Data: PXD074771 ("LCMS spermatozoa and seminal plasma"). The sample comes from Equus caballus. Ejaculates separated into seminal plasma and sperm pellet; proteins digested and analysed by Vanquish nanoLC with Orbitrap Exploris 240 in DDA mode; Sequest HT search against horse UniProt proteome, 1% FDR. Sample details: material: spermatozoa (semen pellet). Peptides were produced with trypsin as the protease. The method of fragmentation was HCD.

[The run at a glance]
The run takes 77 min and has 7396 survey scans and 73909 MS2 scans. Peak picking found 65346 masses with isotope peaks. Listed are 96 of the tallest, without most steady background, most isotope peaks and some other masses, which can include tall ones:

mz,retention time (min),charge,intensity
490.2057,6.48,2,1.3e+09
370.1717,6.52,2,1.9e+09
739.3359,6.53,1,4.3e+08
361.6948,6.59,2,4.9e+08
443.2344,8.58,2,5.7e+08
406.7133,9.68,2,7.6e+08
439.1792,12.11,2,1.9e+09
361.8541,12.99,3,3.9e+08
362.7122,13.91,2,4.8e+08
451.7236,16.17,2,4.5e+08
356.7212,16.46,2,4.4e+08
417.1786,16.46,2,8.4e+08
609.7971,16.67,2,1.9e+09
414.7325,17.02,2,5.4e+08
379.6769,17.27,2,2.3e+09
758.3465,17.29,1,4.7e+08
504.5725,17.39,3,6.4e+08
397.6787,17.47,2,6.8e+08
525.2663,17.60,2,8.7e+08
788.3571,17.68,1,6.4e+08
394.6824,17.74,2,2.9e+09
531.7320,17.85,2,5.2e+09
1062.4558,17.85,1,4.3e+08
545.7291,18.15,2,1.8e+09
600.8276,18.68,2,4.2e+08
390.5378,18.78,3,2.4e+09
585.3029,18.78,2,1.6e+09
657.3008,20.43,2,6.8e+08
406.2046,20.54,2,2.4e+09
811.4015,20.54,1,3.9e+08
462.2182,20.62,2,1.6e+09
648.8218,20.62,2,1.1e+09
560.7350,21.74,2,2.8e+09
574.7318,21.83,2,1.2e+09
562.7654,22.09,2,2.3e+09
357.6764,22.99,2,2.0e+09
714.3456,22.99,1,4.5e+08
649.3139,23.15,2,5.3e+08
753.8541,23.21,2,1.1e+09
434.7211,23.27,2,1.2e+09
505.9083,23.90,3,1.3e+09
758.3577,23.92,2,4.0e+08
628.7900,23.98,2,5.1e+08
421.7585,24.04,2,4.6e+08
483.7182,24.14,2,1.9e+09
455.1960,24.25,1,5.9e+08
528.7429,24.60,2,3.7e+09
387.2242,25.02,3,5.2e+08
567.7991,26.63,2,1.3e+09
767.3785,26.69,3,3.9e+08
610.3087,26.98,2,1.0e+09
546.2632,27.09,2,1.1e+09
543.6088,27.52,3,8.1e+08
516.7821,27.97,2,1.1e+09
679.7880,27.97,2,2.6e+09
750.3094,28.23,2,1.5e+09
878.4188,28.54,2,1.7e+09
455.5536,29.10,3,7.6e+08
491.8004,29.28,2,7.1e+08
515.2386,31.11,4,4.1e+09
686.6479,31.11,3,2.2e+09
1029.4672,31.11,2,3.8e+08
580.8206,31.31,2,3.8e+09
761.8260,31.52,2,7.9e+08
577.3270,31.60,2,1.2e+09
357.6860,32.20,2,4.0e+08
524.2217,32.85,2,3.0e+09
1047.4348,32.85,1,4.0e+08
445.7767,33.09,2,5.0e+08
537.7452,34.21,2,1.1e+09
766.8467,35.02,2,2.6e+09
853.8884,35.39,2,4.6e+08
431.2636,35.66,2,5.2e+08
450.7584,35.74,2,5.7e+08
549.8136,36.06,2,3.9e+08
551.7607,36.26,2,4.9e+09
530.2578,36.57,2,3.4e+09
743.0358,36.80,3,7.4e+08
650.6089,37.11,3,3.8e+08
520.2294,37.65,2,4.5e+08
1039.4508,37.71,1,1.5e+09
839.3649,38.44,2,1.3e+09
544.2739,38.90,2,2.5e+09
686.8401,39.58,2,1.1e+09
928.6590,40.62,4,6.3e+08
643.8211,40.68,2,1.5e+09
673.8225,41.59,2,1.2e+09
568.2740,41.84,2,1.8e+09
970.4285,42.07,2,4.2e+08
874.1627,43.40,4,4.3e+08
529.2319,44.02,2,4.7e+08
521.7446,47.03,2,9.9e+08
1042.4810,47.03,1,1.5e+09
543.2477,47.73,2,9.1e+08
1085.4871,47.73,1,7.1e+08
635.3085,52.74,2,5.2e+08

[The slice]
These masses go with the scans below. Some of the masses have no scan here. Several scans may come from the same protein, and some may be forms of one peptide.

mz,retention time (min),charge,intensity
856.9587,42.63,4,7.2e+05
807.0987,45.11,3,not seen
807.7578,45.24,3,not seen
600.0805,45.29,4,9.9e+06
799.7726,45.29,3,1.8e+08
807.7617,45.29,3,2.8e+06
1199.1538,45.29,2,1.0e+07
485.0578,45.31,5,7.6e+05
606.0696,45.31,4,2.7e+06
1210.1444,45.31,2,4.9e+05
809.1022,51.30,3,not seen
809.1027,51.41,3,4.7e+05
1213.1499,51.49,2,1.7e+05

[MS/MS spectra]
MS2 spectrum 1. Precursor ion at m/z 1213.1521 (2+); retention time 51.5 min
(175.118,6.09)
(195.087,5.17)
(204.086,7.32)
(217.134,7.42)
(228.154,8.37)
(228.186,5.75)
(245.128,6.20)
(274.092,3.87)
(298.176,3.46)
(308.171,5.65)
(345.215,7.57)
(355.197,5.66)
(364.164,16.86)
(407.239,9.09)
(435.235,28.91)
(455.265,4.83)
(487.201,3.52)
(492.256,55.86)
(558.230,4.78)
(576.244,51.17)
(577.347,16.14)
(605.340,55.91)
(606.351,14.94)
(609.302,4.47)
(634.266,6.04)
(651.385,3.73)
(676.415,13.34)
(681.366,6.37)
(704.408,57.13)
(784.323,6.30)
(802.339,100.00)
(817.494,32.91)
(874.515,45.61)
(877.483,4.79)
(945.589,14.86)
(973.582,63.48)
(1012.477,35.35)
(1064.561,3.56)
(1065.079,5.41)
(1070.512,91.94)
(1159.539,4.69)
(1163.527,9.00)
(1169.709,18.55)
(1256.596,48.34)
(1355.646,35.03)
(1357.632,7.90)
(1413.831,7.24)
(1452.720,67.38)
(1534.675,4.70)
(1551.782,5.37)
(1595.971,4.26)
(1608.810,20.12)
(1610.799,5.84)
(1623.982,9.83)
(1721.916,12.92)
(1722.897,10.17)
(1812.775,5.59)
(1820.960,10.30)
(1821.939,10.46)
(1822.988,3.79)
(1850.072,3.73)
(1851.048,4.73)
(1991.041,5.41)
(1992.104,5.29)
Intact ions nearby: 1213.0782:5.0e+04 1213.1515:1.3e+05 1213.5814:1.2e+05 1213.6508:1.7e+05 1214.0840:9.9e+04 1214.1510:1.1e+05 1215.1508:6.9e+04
Candidate: [Formyl]-AVVHGIVLGVPVPFPIPEPDGC[Carbamidomethyl]K (very low, 35%); else something unlisted (medium, 65%)
Protein: NPC intracellular cholesterol transporter 2 (NPC2, F7CIW5), if the peptide is right
Peak labels:
195.09 int HG
217.13 int PF-CO
245.13 int PF
298.18 b3
308.17 int HGI
364.16 y3
407.24 a4
435.24 b4
455.27 int PFPI
492.26 b5
558.23 y5-H2O
576.24 y5
577.35 a6
605.34 b6
651.39 int PVPFPI
676.42 a7
704.41 b7
784.32 y7-H2O
802.34 y7
817.49 b8
874.52 b9
945.59 a10
973.58 b10
1012.48 y9
1064.56 y20++
1159.54 y10
1169.71 b12
1256.60 y11
1413.83 b14
1452.72 y13
1551.78 y14
1608.81 y15
1820.96 y17
1850.07 b18

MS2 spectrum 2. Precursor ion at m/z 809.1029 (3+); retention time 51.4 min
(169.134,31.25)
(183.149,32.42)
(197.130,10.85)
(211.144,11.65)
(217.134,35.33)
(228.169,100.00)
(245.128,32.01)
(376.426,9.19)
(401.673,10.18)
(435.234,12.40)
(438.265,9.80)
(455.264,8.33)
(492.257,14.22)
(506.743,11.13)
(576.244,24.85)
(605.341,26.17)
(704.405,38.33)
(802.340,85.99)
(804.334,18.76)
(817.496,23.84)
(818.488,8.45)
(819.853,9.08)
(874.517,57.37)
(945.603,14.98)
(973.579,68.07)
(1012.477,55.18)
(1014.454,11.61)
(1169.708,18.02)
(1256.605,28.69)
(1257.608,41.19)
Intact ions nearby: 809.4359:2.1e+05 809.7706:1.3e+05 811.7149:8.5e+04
Candidate: [Formyl]-AVVHGIVLGVPVPFPIPEPDGC[Carbamidomethyl]K (medium, 70%); else something unlisted (very low, 30%)
Protein: NPC intracellular cholesterol transporter 2 (NPC2, F7CIW5), if the peptide is right
Peak labels:
169.13 int VP-CO
183.15 int PI-CO
197.13 int VP
211.14 int PI
217.13 int PF-CO
245.13 int PF
401.67 y7++
435.23 b4
455.26 int PFPI
492.26 b5
506.74 y9++
576.24 y5
605.34 b6
704.41 b7
802.34 y7
817.50 b8
874.52 b9
973.58 b10
1012.48 y9
1169.71 b12
1256.61 y11
1257.61 y11 isotope

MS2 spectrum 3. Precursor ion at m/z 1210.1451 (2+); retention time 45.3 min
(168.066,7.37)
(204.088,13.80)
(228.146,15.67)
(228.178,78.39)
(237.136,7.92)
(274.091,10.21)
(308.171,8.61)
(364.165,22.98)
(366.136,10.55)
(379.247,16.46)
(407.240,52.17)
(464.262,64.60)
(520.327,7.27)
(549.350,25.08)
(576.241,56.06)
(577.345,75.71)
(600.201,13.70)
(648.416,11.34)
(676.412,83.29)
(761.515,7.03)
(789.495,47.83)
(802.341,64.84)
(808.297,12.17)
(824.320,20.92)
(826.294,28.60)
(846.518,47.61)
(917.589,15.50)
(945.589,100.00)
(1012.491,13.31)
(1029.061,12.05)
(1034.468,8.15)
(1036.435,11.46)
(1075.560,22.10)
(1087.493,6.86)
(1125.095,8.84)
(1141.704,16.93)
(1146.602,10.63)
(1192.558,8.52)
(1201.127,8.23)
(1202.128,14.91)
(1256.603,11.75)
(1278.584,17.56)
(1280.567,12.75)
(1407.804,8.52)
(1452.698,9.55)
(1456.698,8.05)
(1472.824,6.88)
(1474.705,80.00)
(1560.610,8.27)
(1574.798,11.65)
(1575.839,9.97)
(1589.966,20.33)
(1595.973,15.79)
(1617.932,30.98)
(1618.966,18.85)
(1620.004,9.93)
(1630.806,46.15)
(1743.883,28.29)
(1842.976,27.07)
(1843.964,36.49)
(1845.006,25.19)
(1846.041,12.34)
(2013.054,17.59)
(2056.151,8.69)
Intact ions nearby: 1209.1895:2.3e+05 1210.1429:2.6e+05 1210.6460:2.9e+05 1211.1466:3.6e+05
Candidate: AVVHGIVLGVPVPFPIPEPDGC[Carbamidomethyl]K, carrying a sodium ion in place of a proton (+21.982 Da) at an undetermined site (fairly high, 90%)
Protein: NPC intracellular cholesterol transporter 2 (NPC2, F7CIW5)
Peak labels:
237.14 int VH
308.17 int HGI
364.17 y3
379.25 a4
407.24 b4
464.26 b5
549.35 a6
576.24 y5
577.35 b6
648.42 a7
676.41 b7
789.50 b8
824.32 y7
846.52 b9
917.59 a10
945.59 b10
1034.47 y9
1075.56 y20++
1125.10 y21++
1141.70 b12
1201.13 prec-H2O++
1278.58 y11
1456.70 y13-H2O
1474.71 y13
1595.97 b16
1630.81 y15
1743.88 y16
1842.98 y17
1843.96 y17 isotope
2013.05 y19
2056.15 b20

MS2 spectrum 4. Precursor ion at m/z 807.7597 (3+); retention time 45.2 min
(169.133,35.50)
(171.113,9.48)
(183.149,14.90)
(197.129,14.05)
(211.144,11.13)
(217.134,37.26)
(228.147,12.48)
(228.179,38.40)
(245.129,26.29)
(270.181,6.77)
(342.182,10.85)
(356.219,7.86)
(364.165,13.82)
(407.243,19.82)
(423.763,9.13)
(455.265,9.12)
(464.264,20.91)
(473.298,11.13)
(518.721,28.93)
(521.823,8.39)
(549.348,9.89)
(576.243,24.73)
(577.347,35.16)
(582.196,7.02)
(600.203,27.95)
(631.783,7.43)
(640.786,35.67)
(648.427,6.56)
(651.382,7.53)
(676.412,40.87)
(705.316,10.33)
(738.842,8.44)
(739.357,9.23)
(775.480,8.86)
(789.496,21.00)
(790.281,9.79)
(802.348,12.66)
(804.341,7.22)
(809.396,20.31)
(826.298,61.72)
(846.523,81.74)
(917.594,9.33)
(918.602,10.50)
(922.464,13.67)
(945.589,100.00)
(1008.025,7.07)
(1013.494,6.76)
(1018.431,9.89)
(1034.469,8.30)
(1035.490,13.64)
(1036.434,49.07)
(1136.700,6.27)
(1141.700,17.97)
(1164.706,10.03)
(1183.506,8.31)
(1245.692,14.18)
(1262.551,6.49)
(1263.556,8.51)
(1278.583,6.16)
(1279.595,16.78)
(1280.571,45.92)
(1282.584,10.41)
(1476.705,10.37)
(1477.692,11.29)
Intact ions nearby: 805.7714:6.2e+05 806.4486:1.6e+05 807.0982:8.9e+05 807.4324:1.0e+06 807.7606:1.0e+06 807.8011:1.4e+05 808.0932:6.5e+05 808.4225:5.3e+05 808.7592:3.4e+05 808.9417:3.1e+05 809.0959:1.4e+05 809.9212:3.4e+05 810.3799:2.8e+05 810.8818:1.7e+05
Relative to scan 3, the neutral mass is about 1.98 Da heavier. Recurring here: scan 3's b5, b6, b7, b8, b9, b10, b12 and y3. Shifted by that mass: scan 3's y7 to 826.30, y9 to 1036.43.
Candidate: AVVHGIVLGVPVPFPIPEPDGC[Carbamidomethyl]K with an aluminium ion in place of three protons (+23.958 Da); the site is not settled (fairly high, 90%)
Protein: NPC intracellular cholesterol transporter 2 (NPC2, F7CIW5)
Peak labels:
169.13 int VP-CO
171.11 b2
183.15 int PI-CO
197.13 int VP
211.14 int PI
217.13 int PF-CO
245.13 int PF
270.18 b3
342.18 int PFP
364.17 y3
407.24 b4
423.76 b9++
455.27 int PFPI
464.26 b5
473.30 b10++
518.72 y9++
521.82 b11++
549.35 a6
577.35 b6
582.20 y5-H2O
600.20 y5
631.78 y11-H2O++
640.79 y11++
676.41 b7
738.84 y13++
789.50 b8
826.30 y7
846.52 b9
917.59 a10
918.60 a10 isotope
945.59 b10
1008.03 y19++
1018.43 y9-H2O
1036.43 y9
1141.70 b12
1183.51 y10
1262.55 y11-H2O
1263.56 y11-H2O isotope

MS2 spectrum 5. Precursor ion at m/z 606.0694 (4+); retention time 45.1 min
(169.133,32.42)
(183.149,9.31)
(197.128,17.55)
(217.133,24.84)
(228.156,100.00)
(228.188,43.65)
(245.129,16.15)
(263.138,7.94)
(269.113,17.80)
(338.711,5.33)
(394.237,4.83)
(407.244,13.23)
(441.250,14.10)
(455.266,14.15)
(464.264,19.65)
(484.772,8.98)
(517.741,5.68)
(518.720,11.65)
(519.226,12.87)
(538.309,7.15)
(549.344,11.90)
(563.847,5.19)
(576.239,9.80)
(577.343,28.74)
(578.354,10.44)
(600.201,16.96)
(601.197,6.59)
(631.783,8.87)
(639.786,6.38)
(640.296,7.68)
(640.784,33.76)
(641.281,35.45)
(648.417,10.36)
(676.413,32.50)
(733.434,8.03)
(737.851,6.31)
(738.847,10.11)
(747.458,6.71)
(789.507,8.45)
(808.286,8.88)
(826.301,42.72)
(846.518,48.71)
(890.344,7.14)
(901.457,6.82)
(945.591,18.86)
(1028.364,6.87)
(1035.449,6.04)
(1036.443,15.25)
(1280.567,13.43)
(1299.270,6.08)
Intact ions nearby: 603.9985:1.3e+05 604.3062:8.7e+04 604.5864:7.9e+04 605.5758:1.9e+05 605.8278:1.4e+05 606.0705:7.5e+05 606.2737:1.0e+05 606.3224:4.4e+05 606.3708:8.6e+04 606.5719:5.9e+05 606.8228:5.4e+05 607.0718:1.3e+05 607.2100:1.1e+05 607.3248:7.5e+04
Same neutral mass as scan 4, in a different charge state and at about the same time. Recurring here: scan 4's b9, b10, y5, y7, y9, y9++, y11++ and y13++.
Candidate: AVVHGIVLGVPVPFPIPEPDGC[Carbamidomethyl]K with an aluminium ion in place of three protons (+23.958 Da) (unlocalised) (fairly high, 90%)
Protein: NPC intracellular cholesterol transporter 2 (NPC2, F7CIW5)
Peak labels:
169.13 int VP-CO
197.13 int VP
217.13 int PF-CO
245.13 int PF
338.71 b7++
407.24 b4
441.25 int PVPF
455.27 int PFPI
464.26 b5
518.72 y9++
519.23 y9++ isotope
577.34 b6
600.20 y5
631.78 y11-H2O++
640.78 y11++
641.28 y11++ isotope
648.42 a7
676.41 b7
738.85 y13++
789.51 b8
808.29 y7-H2O
826.30 y7
846.52 b9
945.59 b10
1036.44 y9
1280.57 y11

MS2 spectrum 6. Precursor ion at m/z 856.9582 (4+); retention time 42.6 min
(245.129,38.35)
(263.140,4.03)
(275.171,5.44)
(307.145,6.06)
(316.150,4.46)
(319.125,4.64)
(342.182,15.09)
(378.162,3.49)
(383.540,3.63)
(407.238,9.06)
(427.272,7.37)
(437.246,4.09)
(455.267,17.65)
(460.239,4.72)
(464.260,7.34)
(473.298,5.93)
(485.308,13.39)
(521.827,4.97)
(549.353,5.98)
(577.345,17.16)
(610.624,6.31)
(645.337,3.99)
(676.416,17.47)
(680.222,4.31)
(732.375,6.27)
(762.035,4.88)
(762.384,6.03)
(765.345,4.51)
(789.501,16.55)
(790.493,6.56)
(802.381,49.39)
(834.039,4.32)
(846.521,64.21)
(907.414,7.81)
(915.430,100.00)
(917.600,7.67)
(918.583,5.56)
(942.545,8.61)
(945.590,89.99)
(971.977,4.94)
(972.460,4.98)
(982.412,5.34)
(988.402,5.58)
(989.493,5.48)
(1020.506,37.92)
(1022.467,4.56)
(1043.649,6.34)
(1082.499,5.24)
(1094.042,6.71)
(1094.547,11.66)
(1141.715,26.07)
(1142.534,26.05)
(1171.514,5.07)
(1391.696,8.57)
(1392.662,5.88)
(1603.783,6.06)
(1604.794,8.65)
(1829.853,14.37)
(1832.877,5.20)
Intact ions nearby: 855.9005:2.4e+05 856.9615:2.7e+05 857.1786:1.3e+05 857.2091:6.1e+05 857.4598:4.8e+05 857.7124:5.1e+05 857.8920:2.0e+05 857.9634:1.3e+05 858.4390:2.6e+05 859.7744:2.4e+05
Relative to scan 4, this peptide measures about 1003.55 Da heavier. The peaks in common include scan 4's b6, b7, b8, b9, b10, b10++, b11++ and b12. Moved by the same mass, divided by the ion's charge: scan 4's y5 to 1603.78 (y14 here), y7 to 1829.85 (y16 here), y9++ to 1020.51 (y18++ here).
Candidate: AVVHGIVLGVPVPFPIPEPDGC[Carbamidomethyl]K[Carbamidomethyl]SGISC[Carbamidomethyl]PIQK (medium, 70%); else something unlisted (very low, 30%)
Protein: NPC intracellular cholesterol transporter 2 (NPC2, F7CIW5), if the peptide is right
Peak labels:
245.13 int PF
275.17 y2
342.18 int PFP
407.24 b4
455.27 int PFPI
464.26 b5
473.30 b10++
485.31 y4
521.83 b11++
549.35 a6
577.35 b6
610.62 y16+++
645.34 y5
676.42 b7
732.38 y6
762.04 y20+++
789.50 b8
802.38 y14++
846.52 b9
915.43 y16++
917.60 a10
945.59 b10
971.98 y17++
989.49 y9
1020.51 y18++
1094.04 y19++
1094.55 y19++ isotope
1141.72 b12
1391.70 y12
1603.78 y14
1604.79 y14 isotope
1829.85 y16

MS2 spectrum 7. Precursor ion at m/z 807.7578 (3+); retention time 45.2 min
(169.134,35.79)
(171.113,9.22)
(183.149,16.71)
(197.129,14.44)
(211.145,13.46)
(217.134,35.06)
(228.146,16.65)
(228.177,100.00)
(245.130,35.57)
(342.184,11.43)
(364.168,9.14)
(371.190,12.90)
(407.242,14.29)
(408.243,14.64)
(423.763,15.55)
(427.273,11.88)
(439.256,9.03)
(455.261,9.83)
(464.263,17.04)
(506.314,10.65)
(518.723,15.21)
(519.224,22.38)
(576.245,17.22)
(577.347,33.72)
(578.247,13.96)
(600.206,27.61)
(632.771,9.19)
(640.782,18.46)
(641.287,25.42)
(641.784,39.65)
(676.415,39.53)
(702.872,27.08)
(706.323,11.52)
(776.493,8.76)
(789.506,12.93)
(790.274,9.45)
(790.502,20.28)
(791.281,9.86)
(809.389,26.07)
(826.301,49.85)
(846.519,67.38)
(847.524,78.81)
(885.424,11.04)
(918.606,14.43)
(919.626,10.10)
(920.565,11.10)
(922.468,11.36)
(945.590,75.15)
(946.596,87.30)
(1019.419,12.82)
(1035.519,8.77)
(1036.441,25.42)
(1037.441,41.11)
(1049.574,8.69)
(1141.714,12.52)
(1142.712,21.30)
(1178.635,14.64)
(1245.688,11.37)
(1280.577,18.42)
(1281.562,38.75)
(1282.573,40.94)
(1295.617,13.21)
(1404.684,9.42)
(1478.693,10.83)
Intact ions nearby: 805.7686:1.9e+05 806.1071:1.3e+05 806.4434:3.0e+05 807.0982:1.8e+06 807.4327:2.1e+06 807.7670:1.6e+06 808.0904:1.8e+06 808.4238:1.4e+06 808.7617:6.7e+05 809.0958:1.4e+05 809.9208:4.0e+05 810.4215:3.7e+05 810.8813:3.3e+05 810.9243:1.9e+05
Same neutral mass as scan 5, in a different charge state and at about the same time. Shared peaks include scan 5's b8, b9, b10, y5, y7, y9, y9++ and y11++.
Candidate: AVVHGIVLGVPVPFPIPEPDGC[Carbamidomethyl]K with an aluminium ion in place of three protons (+23.958 Da); the site is not settled (fairly high, 90%)
Protein: NPC intracellular cholesterol transporter 2 (NPC2, F7CIW5)
Peak labels:
171.11 b2
342.18 int PFP
364.17 y3
407.24 b4
423.76 b9++
464.26 b5
518.72 y9++
577.35 b6
600.21 y5
640.78 y11++
641.29 y11++ isotope
641.78 y11++ 2nd isotope
676.42 b7
789.51 b8
826.30 y7
846.52 b9
945.59 b10
946.60 b10 isotope
1019.42 y9-NH3
1036.44 y9
1141.71 b12

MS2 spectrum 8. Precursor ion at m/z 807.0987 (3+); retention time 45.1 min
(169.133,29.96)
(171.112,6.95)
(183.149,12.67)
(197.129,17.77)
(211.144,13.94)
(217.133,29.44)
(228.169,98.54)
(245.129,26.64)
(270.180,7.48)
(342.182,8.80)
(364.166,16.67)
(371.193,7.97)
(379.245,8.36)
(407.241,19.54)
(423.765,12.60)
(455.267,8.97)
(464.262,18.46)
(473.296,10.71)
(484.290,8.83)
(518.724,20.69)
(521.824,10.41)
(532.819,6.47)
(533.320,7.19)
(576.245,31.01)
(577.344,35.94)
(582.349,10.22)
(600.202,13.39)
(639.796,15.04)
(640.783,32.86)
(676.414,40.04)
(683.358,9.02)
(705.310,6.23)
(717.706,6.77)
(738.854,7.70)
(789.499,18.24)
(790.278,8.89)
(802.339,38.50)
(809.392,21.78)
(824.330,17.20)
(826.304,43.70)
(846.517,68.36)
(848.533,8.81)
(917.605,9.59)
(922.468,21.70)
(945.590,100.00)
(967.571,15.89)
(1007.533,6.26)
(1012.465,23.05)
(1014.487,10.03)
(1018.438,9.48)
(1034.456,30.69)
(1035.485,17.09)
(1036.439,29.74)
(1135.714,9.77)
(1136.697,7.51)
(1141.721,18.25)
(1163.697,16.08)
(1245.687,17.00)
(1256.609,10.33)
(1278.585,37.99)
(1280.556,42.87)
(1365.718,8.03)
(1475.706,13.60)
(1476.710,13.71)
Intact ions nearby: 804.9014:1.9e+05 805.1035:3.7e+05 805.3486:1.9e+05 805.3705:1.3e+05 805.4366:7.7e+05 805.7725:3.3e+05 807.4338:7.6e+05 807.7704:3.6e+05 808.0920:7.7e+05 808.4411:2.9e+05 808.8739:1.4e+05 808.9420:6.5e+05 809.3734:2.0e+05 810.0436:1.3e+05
The same neutral mass as scan 3, in a different charge state and at about the same time. Recurring here: scan 3's b9, b10, b12, y3, y5, y7, y9 and y11.
Candidate: AVVHGIVLGVPVPFPIPEPDGC[Carbamidomethyl]K and a sodium ion in place of a proton (+21.982 Da), position not fixed by the fragments (fairly high, 90%)
Protein: NPC intracellular cholesterol transporter 2 (NPC2, F7CIW5)
Peak labels:
171.11 b2
270.18 b3
342.18 int PFP
364.17 y3
379.25 a4
407.24 b4
423.77 b9++
455.27 int PFPI
464.26 b5
473.30 b10++
521.82 b11++
576.25 y5
577.34 b6
639.80 y11++
676.41 b7
789.50 b8
824.33 y7
846.52 b9
945.59 b10
1034.46 y9
1141.72 b12
1278.59 y11

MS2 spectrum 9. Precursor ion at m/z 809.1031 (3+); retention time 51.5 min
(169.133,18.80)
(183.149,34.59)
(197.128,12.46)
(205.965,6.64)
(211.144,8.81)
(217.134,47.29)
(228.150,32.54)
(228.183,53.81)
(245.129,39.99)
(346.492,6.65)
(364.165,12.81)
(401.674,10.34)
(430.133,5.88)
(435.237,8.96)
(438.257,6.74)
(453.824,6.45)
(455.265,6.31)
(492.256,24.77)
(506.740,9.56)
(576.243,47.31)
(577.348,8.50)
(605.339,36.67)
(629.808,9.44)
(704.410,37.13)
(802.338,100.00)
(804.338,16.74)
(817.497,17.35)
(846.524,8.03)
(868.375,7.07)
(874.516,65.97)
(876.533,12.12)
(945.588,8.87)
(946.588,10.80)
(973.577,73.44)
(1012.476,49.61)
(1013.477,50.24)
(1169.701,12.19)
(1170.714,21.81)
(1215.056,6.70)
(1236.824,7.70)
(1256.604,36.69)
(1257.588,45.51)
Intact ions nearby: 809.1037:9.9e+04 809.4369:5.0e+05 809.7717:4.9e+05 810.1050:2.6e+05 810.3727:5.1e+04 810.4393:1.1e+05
Candidate: [Formyl]-AVVHGIVLGVPVPFPIPEPDGC[Carbamidomethyl]K (low, 55%); else something unlisted (low, 45%)
Protein: NPC intracellular cholesterol transporter 2 (NPC2, F7CIW5), if the peptide is right
Peak labels:
169.13 int VP-CO
183.15 int PI-CO
197.13 int VP
211.14 int PI
217.13 int PF-CO
245.13 int PF
364.17 y3
401.67 y7++
435.24 b4
455.27 int PFPI
492.26 b5
506.74 y9++
576.24 y5
577.35 a6
605.34 b6
704.41 b7
802.34 y7
817.50 b8
846.52 a9
874.52 b9
945.59 a10
973.58 b10
1012.48 y9
1013.48 y9 isotope
1169.70 b12
1256.60 y11

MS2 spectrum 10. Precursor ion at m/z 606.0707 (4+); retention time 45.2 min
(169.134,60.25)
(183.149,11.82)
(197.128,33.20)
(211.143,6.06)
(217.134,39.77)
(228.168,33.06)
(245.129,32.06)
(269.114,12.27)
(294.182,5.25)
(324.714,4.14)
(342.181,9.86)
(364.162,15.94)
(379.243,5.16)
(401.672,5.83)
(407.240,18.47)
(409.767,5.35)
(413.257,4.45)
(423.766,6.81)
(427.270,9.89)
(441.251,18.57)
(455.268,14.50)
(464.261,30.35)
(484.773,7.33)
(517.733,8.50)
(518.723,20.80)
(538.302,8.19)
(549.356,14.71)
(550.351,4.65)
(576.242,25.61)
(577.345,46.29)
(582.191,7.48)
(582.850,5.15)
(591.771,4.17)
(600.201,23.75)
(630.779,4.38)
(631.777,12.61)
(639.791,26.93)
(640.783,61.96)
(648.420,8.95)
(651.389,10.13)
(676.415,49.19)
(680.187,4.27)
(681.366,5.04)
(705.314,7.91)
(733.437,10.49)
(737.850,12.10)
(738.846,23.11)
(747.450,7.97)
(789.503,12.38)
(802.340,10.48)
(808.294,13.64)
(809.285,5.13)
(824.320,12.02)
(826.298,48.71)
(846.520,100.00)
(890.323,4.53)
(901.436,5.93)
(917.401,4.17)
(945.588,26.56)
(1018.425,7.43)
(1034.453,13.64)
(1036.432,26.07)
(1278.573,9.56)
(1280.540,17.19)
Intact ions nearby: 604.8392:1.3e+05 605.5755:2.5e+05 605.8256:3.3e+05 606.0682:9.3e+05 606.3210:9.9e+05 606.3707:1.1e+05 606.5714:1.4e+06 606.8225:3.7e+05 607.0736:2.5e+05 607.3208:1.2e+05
Same neutral mass as scan 7, at another charge and at about the same time. A modification may sit on another residue here, which would move the fragments between the two sites. The peaks in common include scan 7's b9, b9++, b10, y3, y7, y9, y9++ and y11++.
Candidate: AVVHGIVLGVPVPFPIPEPDGC[Carbamidomethyl]K plus an aluminium ion in place of three protons (+23.958 Da), site not determined (fairly high, 90%)
Protein: NPC intracellular cholesterol transporter 2 (NPC2, F7CIW5)
Peak labels:
169.13 int VP-CO
183.15 int PI-CO
197.13 int VP
211.14 int PI
217.13 int PF-CO
245.13 int PF
294.18 int PVP
342.18 int PFP
364.16 y3
379.24 a4
407.24 b4
423.77 b9++
441.25 int PVPF
455.27 int PFPI
464.26 b5
518.72 y9++
538.30 int PVPFP
576.24 y5
577.35 b6
631.78 y11-H2O++
640.78 y11++
648.42 a7
651.39 int PVPFPI
676.42 b7
705.31 int PFPIPE[Cation:Al]
738.85 y13++
789.50 b8
808.29 y7-H2O
809.29 y7-NH3
826.30 y7
846.52 b9
945.59 b10
1018.43 y9-H2O
1036.43 y9
1280.54 y11

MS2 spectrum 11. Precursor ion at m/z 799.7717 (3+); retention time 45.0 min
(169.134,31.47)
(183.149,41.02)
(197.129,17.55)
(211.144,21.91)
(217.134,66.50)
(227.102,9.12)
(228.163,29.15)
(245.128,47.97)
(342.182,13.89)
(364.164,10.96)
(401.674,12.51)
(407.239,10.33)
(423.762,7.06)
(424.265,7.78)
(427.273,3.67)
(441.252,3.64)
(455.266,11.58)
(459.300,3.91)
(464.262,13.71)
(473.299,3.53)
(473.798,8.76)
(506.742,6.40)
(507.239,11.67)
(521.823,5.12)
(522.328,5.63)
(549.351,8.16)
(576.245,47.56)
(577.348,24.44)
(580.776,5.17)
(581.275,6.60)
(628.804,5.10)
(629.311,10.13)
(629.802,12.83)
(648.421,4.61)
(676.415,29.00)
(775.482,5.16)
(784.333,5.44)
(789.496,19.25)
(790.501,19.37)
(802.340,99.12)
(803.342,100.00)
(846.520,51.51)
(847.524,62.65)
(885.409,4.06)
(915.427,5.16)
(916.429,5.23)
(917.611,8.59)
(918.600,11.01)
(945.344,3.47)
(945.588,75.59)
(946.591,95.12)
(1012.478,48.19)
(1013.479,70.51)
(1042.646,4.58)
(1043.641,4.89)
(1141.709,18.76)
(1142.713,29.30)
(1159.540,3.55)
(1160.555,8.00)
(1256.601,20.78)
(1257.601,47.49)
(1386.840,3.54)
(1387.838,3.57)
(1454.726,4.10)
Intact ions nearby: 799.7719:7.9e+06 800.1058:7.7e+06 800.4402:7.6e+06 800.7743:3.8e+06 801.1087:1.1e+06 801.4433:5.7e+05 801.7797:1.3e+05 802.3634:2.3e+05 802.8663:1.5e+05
Against scan 8, the neutral mass is about 21.98 Da lighter. The peaks in common include scan 8's b9, b9++, b10, b10++, b11++, b12, y3 and y5. Moved by the same mass, divided by the ion's charge: that scan's y7 to 802.34, y9 to 1012.48, y11 to 1256.60, y11++ to 628.80.
Candidate: AVVHGIVLGVPVPFPIPEPDGC[Carbamidomethyl]K (high, 99%)
Protein: NPC intracellular cholesterol transporter 2 (NPC2, F7CIW5)
Peak labels:
342.18 int PFP
364.16 y3
401.67 y7++
407.24 b4
423.76 b9++
441.25 int PVPF
455.27 int PFPI
464.26 b5
473.30 b10++
506.74 y9++
521.82 b11++
522.33 b11++ isotope
549.35 a6
576.25 y5
577.35 b6
628.80 y11++
648.42 a7
676.42 b7
784.33 y7-H2O
789.50 b8
790.50 b8 isotope
802.34 y7
803.34 y7 isotope
846.52 b9
915.43 y8
916.43 y8 isotope
945.59 b10
1012.48 y9
1042.65 b11
1043.64 b11 isotope
1141.71 b12
1159.54 y10
1256.60 y11

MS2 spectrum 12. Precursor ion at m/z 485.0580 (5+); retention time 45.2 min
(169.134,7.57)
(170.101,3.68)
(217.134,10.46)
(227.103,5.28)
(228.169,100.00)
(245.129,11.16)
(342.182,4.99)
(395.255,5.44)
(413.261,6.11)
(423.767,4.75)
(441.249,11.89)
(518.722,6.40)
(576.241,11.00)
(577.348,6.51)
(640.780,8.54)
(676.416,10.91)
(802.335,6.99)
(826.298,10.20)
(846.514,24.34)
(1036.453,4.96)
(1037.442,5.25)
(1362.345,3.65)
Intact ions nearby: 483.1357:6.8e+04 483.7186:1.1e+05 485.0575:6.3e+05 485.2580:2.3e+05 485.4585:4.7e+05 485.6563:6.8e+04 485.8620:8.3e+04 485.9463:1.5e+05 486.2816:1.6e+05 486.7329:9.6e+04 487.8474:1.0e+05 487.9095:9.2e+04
Candidate: AVVHGIVLGVPVPFPIPEPDGC[Carbamidomethyl]K plus an aluminium ion in place of three protons (+23.958 Da), site not determined (low, 40%); else something unlisted (low, 60%)
Protein: NPC intracellular cholesterol transporter 2 (NPC2, F7CIW5), if the peptide is right
Peak labels:
342.18 int PFP
395.26 b8++
423.77 b9++
441.25 int PVPF
518.72 y9++
576.24 y5
577.35 b6
640.78 y11++
676.42 b7
826.30 y7
846.51 b9
1036.45 y9

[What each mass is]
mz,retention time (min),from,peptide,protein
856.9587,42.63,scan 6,AVVHGIVLGVPVPFPIPEPDGC[Carbamidomethyl]K[Carbamidomethyl]SGISC[Carbamidomethyl]PIQK (uncertain),"NPC2, if the peptide is right"
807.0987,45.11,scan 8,"AVVHGIVLGVPVPFPIPEPDGC[Carbamidomethyl]K and a sodium ion in place of a proton (+21.982 Da), position not fixed by the fragments",NPC2
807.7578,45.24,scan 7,AVVHGIVLGVPVPFPIPEPDGC[Carbamidomethyl]K with an aluminium ion in place of three protons (+23.958 Da); the site is not settled,NPC2
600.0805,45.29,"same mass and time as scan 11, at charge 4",AVVHGIVLGVPVPFPIPEPDGC[Carbamidomethyl]K,NPC2
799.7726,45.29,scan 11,AVVHGIVLGVPVPFPIPEPDGC[Carbamidomethyl]K,NPC2
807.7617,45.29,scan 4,AVVHGIVLGVPVPFPIPEPDGC[Carbamidomethyl]K with an aluminium ion in place of three protons (+23.958 Da) (unlocalised),NPC2
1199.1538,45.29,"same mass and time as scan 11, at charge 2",AVVHGIVLGVPVPFPIPEPDGC[Carbamidomethyl]K,NPC2
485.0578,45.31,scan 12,"AVVHGIVLGVPVPFPIPEPDGC[Carbamidomethyl]K, carrying an aluminium ion in place of three protons (+23.958 Da) at an undetermined site (only a guess)","NPC2, if the peptide is right"
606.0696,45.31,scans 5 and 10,"AVVHGIVLGVPVPFPIPEPDGC[Carbamidomethyl]K plus an aluminium ion in place of three protons (+23.958 Da), site not determined",NPC2
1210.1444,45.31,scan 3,"AVVHGIVLGVPVPFPIPEPDGC[Carbamidomethyl]K plus a sodium ion in place of a proton (+21.982 Da), site not determined",NPC2
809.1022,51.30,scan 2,[Formyl]-AVVHGIVLGVPVPFPIPEPDGC[Carbamidomethyl]K (uncertain),"NPC2, if the peptide is right"
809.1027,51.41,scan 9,[Formyl]-AVVHGIVLGVPVPFPIPEPDGC[Carbamidomethyl]K (uncertain),"NPC2, if the peptide is right"
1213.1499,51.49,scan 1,[Formyl]-AVVHGIVLGVPVPFPIPEPDGC[Carbamidomethyl]K (only a guess),"NPC2, if the peptide is right"